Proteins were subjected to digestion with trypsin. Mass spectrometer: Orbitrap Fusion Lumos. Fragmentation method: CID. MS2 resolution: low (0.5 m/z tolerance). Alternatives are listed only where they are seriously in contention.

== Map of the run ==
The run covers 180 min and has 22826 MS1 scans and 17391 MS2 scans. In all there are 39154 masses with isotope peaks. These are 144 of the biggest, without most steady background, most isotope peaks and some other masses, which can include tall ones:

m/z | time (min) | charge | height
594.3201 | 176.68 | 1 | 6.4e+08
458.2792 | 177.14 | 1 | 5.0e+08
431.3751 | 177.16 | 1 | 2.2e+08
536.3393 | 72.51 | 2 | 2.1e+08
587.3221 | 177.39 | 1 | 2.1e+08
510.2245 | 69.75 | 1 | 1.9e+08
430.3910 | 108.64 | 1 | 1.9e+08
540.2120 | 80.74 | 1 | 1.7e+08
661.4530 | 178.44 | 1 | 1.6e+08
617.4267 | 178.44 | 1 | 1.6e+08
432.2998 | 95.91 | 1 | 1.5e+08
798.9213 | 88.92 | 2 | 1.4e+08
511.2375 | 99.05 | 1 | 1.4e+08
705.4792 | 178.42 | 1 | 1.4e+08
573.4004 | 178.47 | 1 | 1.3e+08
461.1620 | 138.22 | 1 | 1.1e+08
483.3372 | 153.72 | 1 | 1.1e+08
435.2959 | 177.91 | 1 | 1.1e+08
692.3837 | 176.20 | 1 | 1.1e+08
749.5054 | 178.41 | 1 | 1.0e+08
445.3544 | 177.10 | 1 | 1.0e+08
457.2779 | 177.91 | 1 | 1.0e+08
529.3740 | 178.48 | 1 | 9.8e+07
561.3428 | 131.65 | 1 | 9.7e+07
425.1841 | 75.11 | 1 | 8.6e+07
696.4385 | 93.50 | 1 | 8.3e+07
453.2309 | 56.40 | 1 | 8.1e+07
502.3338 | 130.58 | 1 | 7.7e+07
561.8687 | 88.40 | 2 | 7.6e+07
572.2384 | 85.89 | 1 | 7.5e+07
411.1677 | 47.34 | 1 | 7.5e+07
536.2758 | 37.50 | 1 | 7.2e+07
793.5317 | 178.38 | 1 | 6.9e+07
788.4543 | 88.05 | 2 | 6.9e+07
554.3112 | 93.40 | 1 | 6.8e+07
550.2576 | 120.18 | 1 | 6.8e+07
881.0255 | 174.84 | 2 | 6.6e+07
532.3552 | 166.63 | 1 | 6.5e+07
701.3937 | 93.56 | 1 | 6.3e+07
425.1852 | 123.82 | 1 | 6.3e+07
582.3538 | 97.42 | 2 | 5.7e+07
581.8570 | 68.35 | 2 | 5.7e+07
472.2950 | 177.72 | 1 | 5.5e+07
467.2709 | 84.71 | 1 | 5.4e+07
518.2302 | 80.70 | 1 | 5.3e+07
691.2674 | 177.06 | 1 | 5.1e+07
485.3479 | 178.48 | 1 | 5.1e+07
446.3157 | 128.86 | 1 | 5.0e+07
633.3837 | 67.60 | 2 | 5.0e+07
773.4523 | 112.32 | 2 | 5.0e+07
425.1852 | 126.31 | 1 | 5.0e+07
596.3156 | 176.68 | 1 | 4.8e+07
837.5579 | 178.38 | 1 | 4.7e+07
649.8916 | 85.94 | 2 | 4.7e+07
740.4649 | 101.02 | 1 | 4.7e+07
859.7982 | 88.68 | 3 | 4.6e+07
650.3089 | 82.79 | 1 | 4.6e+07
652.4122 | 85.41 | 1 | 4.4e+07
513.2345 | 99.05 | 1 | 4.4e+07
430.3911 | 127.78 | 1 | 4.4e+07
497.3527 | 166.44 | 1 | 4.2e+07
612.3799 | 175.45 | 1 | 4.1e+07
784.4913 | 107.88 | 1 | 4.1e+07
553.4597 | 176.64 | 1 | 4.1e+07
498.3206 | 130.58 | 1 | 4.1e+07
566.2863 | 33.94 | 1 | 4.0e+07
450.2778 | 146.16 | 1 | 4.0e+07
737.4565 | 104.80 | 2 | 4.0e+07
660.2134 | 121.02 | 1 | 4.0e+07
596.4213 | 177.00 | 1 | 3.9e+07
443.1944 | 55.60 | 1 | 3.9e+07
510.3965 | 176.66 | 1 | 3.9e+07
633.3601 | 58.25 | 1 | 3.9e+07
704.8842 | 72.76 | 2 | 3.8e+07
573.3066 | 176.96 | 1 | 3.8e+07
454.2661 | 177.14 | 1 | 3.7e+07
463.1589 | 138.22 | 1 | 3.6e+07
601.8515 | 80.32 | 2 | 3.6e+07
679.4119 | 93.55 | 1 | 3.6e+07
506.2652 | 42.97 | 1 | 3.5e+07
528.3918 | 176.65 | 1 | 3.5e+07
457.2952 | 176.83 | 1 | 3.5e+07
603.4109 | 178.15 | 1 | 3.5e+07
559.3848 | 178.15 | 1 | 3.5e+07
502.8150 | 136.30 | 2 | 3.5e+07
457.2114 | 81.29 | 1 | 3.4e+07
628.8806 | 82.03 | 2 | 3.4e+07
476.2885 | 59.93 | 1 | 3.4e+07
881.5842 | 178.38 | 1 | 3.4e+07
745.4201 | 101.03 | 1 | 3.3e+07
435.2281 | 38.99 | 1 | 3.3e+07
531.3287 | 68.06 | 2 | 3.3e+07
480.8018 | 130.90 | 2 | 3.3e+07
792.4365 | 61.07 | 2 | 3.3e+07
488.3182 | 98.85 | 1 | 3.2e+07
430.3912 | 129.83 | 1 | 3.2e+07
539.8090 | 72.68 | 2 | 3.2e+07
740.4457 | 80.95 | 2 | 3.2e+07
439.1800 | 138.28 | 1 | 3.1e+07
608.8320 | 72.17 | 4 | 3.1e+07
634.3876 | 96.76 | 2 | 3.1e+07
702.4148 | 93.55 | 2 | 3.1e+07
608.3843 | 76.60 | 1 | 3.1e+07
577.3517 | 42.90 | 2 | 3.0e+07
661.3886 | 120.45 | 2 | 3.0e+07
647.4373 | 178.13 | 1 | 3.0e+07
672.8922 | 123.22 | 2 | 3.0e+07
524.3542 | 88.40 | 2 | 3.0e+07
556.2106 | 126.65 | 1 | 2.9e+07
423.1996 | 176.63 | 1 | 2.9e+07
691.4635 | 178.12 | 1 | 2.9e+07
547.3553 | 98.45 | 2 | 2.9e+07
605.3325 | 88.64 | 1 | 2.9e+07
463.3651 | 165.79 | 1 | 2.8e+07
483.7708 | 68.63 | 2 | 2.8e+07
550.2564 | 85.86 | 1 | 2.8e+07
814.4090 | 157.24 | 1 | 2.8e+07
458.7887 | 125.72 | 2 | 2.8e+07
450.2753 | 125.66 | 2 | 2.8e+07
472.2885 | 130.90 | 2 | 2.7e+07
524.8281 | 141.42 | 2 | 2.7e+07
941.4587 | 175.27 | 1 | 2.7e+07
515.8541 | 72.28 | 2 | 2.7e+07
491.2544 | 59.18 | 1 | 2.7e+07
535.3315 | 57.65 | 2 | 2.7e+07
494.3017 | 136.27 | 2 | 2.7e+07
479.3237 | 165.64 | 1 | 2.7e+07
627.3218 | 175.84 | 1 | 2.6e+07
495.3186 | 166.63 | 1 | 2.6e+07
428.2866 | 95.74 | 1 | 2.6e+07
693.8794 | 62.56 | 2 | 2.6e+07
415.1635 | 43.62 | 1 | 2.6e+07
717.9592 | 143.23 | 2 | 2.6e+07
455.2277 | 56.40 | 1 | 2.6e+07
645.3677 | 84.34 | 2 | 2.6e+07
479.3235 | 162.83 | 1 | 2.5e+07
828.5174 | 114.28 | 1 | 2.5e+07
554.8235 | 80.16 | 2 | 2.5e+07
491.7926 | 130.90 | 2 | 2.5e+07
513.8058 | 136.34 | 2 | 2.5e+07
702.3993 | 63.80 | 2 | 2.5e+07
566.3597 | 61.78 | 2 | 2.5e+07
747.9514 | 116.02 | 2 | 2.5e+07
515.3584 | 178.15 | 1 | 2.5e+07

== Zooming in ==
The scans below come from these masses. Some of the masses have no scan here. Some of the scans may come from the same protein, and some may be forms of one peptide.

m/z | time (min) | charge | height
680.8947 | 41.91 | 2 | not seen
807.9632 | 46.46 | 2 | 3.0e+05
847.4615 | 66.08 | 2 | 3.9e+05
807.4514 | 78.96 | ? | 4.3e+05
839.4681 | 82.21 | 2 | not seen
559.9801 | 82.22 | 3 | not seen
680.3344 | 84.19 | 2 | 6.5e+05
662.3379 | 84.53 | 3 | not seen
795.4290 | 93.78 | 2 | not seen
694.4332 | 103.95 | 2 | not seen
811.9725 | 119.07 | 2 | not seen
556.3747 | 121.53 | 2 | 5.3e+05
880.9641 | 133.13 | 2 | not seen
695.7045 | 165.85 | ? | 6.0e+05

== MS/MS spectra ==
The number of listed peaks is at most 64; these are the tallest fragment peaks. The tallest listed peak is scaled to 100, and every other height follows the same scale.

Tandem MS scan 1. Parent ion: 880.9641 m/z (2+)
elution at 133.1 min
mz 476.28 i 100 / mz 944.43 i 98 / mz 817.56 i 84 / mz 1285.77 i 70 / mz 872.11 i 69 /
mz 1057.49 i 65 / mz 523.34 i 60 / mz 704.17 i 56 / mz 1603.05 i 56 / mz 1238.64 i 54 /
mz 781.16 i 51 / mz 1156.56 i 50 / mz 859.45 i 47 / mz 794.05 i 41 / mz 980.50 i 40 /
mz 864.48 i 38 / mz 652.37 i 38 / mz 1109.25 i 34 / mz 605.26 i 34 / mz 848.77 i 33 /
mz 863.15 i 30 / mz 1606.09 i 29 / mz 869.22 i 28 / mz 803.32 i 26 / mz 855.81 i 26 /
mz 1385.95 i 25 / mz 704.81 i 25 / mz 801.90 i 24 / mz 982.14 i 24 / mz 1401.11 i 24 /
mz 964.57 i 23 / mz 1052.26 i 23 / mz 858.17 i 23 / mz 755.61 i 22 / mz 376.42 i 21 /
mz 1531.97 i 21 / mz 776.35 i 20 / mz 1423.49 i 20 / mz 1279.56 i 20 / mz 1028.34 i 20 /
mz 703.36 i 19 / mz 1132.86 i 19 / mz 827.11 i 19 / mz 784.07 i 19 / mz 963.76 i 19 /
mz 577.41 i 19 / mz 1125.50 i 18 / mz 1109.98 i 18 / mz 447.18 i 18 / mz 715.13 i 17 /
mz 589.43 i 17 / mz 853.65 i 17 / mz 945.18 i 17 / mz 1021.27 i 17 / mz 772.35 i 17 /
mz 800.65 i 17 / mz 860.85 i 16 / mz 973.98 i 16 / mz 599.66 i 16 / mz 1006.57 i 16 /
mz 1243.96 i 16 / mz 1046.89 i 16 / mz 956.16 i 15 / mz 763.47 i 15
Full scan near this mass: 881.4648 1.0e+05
Leading candidate: (+229.16)-MDEVIYEEFK(+229.16)
ID confidence: 99%
Assignments: y(1) (376.42), b(2) (476.28), y(2) (523.34), a(3) (577.41), b(3) (605.26), y(3) (652.37), b(4) (704.17), y(4)-H2O (763.47), y(4) (781.16), b(5) (817.56), precursor-H2O++ (872.11), y(5) (944.43), b(6) (980.50), y(6) (1057.49), y(7) (1156.56), b(8) (1238.64), y(8) (1285.77)

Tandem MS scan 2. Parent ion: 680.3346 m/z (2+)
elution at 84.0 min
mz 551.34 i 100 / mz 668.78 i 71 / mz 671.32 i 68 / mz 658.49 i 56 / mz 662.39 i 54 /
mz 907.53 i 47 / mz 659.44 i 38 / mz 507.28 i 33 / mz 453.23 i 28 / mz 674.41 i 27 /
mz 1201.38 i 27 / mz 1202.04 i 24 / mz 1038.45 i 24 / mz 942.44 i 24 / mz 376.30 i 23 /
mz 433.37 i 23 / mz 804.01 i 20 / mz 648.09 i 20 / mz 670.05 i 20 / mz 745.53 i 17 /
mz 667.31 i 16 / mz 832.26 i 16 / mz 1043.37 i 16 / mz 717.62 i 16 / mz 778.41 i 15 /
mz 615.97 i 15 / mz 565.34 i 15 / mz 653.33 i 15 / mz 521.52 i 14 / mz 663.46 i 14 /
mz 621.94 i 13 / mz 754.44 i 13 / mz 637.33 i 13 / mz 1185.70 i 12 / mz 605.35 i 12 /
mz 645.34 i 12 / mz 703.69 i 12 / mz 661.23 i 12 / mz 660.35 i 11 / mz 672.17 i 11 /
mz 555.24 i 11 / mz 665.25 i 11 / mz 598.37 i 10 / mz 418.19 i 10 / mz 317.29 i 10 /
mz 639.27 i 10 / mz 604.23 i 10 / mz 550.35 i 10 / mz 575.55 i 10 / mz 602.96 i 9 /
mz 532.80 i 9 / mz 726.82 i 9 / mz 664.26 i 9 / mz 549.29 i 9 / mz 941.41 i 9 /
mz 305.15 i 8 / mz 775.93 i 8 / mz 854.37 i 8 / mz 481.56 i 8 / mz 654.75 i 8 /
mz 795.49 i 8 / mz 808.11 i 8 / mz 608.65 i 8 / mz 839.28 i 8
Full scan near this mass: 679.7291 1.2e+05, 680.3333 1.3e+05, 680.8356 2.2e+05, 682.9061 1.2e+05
Leading candidate: [+229.1629]-STCTGVEMFR
ID confidence: 90%
Assignments: y(2)-NH3 (305.15), b(1) (317.29), b(2) (418.19), y(3) (453.23), b(4)-H2O (604.23), b(5)-H2O (661.23), precursor-H2O++ (671.32), b(6) (778.41), y(7) (839.28), b(7) (907.53), y(8) (942.44), b(8) (1038.45), y(9) (1043.37), b(9) (1185.70)

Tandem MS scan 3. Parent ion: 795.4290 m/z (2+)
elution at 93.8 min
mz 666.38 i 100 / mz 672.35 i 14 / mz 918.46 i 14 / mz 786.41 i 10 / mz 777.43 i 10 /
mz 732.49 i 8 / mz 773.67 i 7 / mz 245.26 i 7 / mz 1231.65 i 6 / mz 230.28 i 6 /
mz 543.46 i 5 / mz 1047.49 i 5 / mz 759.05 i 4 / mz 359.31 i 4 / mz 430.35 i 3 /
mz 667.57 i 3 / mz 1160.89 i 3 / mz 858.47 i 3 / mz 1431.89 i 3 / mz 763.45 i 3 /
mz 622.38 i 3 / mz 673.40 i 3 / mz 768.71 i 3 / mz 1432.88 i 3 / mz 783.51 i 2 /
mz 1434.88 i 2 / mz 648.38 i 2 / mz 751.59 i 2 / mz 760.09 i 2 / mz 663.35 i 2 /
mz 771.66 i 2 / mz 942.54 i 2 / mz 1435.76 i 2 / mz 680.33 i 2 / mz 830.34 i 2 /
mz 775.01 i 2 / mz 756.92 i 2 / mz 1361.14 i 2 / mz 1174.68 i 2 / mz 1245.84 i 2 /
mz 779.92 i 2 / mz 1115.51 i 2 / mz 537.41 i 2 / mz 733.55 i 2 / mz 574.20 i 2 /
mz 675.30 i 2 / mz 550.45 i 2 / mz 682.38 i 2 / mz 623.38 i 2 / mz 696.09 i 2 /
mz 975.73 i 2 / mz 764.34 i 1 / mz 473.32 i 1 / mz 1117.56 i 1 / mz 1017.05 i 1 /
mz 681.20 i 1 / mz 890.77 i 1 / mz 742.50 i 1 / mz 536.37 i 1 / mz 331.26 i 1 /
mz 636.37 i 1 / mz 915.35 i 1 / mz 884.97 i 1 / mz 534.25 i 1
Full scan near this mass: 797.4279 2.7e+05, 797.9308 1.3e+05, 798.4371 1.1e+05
Leading candidate: (+229.16)-EALEWGTTGAGLR
ID confidence: 99%
Assignments: b(1) (359.31), b(2) (430.35), b(3) (543.46), b(4) (672.35), b(4) isotope (673.40), y(8) (732.49), y(8) isotope (733.55), precursor-H2O++ (786.41), b(5) (858.47), y(9) (918.46), y(10) (1047.49), y(12) (1231.65)

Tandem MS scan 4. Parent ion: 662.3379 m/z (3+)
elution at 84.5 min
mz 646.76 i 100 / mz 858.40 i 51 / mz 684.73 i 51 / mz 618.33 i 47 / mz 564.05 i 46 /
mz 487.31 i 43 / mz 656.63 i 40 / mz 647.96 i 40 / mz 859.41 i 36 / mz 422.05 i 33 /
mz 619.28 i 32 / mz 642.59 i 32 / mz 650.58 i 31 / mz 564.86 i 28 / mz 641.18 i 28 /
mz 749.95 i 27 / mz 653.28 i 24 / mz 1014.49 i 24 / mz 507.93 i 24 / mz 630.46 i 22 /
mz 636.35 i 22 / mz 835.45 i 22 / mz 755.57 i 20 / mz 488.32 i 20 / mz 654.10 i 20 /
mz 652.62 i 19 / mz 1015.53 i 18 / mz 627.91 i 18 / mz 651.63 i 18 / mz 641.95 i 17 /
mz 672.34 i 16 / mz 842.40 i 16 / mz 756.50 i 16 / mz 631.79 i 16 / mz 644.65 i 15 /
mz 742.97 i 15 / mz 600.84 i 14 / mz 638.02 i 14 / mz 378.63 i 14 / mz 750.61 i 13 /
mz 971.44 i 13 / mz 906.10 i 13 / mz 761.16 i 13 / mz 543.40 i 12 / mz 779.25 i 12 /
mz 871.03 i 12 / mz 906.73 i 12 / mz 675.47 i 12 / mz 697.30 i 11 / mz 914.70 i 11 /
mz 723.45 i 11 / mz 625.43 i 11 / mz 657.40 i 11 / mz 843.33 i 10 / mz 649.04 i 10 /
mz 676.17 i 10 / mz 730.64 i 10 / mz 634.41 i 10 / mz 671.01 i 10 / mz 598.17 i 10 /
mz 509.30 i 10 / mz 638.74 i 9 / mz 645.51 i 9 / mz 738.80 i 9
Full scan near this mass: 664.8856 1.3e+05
Leading candidate: (+229.16)-AEIEGEIGDSHMGLAAR
ID confidence: 99%
Assignments: y(8)++ (422.05), y(5) (487.31), y(10)++ (507.93), b(3) (543.40), y(11)++ (564.05), y(6) (618.33), precursor-H2O+++ (656.63), b(4) (672.34), b(11)++ (684.73), b(12)++ (749.95), y(8) (842.40), y(8) isotope (843.33), b(6) (858.40), b(6) isotope (859.41), b(16)++ (906.10), b(7) (971.44), y(10) (1014.49), y(10) isotope (1015.53)

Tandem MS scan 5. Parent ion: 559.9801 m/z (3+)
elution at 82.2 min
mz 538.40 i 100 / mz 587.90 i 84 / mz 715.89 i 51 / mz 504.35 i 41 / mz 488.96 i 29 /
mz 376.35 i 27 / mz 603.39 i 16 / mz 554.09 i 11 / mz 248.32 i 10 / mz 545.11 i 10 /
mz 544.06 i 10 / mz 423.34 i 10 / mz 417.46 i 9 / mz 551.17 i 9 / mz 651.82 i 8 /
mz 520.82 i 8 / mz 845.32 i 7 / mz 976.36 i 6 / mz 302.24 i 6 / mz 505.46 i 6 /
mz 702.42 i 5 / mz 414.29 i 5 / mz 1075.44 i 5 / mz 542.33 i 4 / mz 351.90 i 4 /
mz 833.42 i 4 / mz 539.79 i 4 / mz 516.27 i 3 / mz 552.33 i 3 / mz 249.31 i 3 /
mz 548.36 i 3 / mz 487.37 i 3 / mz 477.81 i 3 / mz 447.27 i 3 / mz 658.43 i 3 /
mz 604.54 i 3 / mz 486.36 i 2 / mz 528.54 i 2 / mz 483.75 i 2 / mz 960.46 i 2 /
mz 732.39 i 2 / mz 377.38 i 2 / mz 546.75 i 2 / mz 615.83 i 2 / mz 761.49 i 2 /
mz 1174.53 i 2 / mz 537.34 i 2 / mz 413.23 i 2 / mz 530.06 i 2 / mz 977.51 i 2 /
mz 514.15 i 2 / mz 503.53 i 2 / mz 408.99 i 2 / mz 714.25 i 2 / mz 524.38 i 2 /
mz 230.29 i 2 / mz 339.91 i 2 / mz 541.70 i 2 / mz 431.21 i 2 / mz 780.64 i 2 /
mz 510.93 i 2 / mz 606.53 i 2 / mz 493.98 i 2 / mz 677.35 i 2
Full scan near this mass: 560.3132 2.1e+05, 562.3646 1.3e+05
Leading candidate: (+229.16)-DDGNTIMVVQK(+229.16)
ID confidence: 99%
Assignments: y(3)++ (302.24), y(4)++ (351.90), y(1) (376.35), y(1) isotope (377.38), b(6)-H2O++ (414.29), y(5)++ (417.46), b(6)++ (423.34), y(2)-H2O (486.36), b(7)++ (488.96), y(2) (504.35), y(2) isotope (505.46), b(8)++ (538.40), precursor-H2O+++ (554.09), b(9)++ (587.90), y(3) (603.39), y(3) isotope (604.54), b(10)++ (651.82), y(4) (702.42), b(5) (732.39), y(5) (833.42), b(6) (845.32), b(7) (976.36), b(7) isotope (977.51), b(8) (1075.44), b(9) (1174.53)

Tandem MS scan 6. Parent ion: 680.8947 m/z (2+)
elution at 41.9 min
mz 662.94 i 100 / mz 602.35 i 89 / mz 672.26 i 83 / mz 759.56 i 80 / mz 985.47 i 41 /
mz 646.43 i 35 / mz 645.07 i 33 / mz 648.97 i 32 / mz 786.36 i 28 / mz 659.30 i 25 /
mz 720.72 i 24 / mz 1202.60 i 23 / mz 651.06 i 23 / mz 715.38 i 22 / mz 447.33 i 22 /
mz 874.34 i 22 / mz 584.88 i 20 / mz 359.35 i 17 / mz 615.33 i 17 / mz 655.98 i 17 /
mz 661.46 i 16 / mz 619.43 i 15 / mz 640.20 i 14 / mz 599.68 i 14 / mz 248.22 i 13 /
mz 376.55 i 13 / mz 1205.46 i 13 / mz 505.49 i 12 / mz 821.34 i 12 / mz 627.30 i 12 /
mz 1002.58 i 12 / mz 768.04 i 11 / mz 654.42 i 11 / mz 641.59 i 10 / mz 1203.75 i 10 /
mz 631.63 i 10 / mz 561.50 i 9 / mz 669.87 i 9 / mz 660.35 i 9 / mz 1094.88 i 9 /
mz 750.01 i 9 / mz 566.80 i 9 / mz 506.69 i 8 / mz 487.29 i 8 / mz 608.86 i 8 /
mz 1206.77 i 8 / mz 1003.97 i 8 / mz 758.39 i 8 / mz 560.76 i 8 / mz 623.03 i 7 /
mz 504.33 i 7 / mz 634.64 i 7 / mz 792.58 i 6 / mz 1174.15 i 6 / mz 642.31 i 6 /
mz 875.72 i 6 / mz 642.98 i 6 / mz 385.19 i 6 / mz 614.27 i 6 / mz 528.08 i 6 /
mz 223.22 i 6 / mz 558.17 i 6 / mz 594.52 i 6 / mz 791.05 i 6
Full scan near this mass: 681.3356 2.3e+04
Leading candidate: (+229.16)-EQDIAQAK(+229.16)
ID confidence: 99%
Assignments: b(1) or y(1)-NH3 (359.35), y(2) (447.33), b(2) (487.29), b(3) (602.35), y(4) (646.43), precursor-H2O++ (672.26), b(4) (715.38), a(5) (758.39), y(5) (759.56), b(5) (786.36), y(6) (874.34), b(7) (985.47), y(7) (1002.58)

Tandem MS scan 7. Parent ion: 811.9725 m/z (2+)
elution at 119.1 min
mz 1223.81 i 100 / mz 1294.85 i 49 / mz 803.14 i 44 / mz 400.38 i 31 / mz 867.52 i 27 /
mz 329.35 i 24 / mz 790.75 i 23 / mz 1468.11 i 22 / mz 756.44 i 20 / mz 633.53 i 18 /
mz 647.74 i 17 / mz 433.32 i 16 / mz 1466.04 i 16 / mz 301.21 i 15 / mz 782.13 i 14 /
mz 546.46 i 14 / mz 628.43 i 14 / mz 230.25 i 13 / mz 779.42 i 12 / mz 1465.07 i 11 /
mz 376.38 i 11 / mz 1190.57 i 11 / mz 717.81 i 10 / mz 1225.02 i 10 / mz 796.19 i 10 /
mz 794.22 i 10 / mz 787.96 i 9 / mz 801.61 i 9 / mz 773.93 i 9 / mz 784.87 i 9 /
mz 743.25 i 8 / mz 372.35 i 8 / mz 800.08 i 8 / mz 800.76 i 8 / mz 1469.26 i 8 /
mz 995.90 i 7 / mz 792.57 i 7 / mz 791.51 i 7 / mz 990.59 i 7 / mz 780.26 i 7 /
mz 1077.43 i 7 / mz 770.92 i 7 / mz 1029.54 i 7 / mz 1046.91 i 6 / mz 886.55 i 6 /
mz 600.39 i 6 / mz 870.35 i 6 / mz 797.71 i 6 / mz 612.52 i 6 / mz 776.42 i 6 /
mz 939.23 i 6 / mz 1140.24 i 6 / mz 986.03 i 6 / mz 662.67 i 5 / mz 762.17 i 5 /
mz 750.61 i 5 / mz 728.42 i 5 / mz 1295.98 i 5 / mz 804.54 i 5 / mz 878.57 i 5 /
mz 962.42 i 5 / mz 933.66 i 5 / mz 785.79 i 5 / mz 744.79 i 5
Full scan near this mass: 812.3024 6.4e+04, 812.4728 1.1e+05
Leading candidate: (+229.16)-VAPMQSFSLGK(+229.16)
ID confidence: 99%
Assignments: a(1) (301.21), b(1) (329.35), a(2) (372.35), y(1) (376.38), b(2) (400.38), y(2) (433.32), y(3) (546.46), a(4) (600.39), y(9)++ (612.52), b(4) (628.43), y(4) (633.53), a(5) (728.42), b(5) (756.44), precursor-H2O++ (803.14), y(6) (867.52), b(7) (990.59), y(9) (1223.81), y(10) (1294.85), y(10) isotope (1295.98)

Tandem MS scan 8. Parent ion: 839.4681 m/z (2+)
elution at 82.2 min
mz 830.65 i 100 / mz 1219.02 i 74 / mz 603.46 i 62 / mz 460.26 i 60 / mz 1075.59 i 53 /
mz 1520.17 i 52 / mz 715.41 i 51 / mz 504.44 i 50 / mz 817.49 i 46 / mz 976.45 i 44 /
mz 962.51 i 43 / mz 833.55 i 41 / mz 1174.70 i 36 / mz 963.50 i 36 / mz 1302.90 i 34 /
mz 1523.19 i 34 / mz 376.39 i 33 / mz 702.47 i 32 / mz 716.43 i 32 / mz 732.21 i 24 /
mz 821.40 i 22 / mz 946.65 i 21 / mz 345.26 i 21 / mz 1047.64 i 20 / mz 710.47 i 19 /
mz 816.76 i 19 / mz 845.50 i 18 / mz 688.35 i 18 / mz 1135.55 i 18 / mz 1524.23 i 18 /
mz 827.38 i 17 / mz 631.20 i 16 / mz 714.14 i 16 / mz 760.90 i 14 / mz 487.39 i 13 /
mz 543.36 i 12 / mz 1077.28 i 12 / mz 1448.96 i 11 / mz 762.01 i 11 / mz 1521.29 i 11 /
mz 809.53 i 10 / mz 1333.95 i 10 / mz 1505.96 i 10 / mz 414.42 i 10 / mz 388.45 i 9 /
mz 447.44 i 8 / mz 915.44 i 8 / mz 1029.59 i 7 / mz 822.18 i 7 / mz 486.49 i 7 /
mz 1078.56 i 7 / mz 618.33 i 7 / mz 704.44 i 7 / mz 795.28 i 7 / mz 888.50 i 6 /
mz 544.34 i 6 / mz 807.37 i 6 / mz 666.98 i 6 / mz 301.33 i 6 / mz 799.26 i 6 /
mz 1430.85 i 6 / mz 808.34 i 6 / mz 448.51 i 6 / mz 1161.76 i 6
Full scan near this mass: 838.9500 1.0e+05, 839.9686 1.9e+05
The same neutral mass as scan 5, at another charge and at about the same time. The peaks in common include that scan's b(7), b(8), b(9), y(1), y(2), y(3), y(4) and y(5).
Leading candidate: (+229.16)-DDGNTIMVVQK(+229.16)
ID confidence: 99%
Assignments: b(1) (345.26), y(1) (376.39), b(2) (460.26), y(2)-H2O (486.49), y(2)-NH3 (487.39), y(2) (504.44), y(3) (603.46), b(4) (631.20), y(4) (702.47), a(5) (704.44), b(5)-NH3 (715.41), b(6)-H2O (827.38), precursor-H2O++ (830.65), y(5) (833.55), b(6) (845.50), y(6) (946.65), b(7) (976.45), y(7)-H2O (1029.59), y(7) (1047.64), b(8) (1075.59), y(8) (1161.76), b(9) (1174.70), y(10) (1333.95)

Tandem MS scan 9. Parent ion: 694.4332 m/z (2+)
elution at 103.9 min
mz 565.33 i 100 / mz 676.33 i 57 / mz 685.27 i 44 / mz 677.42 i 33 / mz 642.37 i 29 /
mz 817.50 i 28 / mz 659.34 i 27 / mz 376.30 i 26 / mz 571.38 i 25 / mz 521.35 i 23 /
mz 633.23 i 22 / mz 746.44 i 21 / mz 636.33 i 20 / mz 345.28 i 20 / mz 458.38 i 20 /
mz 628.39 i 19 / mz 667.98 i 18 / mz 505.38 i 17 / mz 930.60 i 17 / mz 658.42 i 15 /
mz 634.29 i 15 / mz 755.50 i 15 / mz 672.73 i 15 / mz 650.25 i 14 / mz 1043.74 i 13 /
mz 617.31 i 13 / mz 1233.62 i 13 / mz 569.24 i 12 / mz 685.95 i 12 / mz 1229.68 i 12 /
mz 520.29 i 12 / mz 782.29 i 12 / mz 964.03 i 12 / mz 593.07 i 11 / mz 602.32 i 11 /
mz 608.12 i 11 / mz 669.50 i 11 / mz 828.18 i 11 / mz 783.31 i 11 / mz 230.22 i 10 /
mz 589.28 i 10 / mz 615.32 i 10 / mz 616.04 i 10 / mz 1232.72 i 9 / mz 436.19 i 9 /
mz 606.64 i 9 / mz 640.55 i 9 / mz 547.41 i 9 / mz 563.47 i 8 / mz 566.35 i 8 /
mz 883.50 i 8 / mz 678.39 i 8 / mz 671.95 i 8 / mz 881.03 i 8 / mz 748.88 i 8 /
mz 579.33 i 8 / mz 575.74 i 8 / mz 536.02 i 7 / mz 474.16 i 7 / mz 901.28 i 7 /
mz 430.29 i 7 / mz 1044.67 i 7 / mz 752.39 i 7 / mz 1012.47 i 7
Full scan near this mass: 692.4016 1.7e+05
Leading candidate: (+229.16)-DLLALQEK(+229.16)
ID confidence: 99%
Assignments: b(1) (345.28), y(1) (376.30), a(2) (430.29), b(2) (458.38), y(2) (505.38), b(3) (571.38), b(4) (642.37), precursor-H2O++ (685.27), y(4) (746.44), b(5) (755.50), y(5) (817.50), b(6) (883.50), y(6) (930.60), b(7) (1012.47), y(7) (1043.74), y(7) isotope (1044.67)

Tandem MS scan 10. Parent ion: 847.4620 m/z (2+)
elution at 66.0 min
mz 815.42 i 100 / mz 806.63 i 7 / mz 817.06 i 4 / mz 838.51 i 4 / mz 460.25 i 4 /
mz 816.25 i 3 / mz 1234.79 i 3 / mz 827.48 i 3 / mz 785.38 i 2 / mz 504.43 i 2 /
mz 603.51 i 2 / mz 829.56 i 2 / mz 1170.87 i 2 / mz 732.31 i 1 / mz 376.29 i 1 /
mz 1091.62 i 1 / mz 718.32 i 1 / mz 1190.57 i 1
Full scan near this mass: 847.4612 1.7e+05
Against scan 8, the neutral mass is about 15.99 Da heavier. The peaks in common include that scan's b(2), y(1), y(2) and y(3). Shifted by that mass: scan 8's b(8) to 1091.62, b(9) to 1190.57.
Leading candidate: (+229.16)-DDGNTIM(+15.99)VVQK(+229.16)
ID confidence: 90%
Assignments: y(1) (376.29), b(2) (460.25), y(2) (504.43), y(3) (603.51), b(5) (732.31), b(6)-H2O (827.48), precursor-H2O++ (838.51), b(8) (1091.62), b(9) (1190.57), y(9) (1234.79)

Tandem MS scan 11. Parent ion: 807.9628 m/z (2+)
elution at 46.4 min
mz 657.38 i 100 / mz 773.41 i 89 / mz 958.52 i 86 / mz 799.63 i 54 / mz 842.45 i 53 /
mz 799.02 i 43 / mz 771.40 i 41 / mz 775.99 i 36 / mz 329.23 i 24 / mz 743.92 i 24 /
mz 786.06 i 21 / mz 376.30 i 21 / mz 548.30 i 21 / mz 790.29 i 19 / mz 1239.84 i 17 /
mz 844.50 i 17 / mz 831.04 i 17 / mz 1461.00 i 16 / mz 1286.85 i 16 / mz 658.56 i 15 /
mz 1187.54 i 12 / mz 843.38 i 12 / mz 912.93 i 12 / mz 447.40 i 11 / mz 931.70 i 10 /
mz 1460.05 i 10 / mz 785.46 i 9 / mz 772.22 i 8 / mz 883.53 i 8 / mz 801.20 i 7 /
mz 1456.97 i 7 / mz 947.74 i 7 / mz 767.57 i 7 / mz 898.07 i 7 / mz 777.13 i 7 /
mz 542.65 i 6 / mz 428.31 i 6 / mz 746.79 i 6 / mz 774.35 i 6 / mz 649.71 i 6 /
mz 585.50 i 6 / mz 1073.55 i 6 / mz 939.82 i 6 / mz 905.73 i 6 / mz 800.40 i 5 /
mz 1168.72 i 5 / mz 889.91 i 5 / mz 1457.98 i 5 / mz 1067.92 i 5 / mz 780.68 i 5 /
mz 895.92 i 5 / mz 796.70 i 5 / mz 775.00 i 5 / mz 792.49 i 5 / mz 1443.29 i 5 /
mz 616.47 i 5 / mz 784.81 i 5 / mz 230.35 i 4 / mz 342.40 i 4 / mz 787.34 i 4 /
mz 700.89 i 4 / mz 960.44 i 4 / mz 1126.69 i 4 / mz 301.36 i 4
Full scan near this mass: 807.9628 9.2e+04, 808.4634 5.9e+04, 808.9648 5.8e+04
Leading candidate: (+229.16)-VVNDNTPQAAK(+229.16)
ID confidence: 99%
Assignments: a(1) (301.36), b(1) (329.23), y(1) (376.30), b(2) (428.31), y(2) (447.40), b(4) (657.38), b(4) isotope (658.56), b(5) (771.40), b(5) isotope (772.22), precursor-H2O++ (799.02), y(6) (844.50), y(7) (958.52), y(8) (1073.55), b(9) (1168.72), y(9) (1187.54), b(10) (1239.84), y(10) (1286.85)

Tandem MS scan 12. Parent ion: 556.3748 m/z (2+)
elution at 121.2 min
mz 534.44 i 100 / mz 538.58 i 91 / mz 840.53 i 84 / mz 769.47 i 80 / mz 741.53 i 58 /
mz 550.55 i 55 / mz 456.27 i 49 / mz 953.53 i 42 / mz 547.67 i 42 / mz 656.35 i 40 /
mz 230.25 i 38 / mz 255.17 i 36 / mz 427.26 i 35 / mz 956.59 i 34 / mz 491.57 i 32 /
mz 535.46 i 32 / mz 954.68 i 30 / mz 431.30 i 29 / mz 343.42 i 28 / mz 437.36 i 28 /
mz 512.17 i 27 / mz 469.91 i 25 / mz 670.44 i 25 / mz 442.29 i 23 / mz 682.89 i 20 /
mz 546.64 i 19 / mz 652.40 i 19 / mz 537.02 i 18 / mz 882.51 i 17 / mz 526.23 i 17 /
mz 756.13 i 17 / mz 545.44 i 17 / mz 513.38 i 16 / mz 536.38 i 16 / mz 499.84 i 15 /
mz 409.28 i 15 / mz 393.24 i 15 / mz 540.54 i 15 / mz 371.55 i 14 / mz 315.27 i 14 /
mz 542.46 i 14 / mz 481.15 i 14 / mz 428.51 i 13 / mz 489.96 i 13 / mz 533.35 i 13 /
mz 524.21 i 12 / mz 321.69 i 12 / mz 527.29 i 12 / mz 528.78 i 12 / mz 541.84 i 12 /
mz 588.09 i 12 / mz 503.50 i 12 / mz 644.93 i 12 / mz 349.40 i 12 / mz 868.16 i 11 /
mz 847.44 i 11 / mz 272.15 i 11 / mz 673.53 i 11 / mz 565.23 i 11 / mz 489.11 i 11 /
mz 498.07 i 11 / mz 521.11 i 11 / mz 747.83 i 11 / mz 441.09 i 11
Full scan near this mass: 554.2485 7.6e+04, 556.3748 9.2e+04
Leading candidate: (+229.16)-LITIAVPR
ID confidence: 95%
Assignments: y(2) (272.15), a(1) (315.27), y(4) (442.29), b(2) (456.27), precursor-H2O++ (547.67), b(4)-H2O (652.40), y(6) (656.35), b(4) (670.44), b(5) (741.53), y(7) (769.47), b(6) (840.53)

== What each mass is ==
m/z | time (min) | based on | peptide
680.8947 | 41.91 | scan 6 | (+229.16)-EQDIAQAK(+229.16)
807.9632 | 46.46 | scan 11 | (+229.16)-VVNDNTPQAAK(+229.16)
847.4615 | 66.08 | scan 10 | (+229.16)-DDGNTIM(+15.99)VVQK(+229.16)
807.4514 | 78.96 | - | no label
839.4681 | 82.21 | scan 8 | (+229.16)-DDGNTIMVVQK(+229.16)
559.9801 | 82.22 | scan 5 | (+229.16)-DDGNTIMVVQK(+229.16)
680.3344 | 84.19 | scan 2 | [+229.1629]-STCTGVEMFR
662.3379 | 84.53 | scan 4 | (+229.16)-AEIEGEIGDSHMGLAAR
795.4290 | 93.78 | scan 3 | (+229.16)-EALEWGTTGAGLR
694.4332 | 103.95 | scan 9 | (+229.16)-DLLALQEK(+229.16)
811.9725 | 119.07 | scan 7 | (+229.16)-VAPMQSFSLGK(+229.16)
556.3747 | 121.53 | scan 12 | (+229.16)-LITIAVPR
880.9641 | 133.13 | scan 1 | (+229.16)-MDEVIYEEFK(+229.16)
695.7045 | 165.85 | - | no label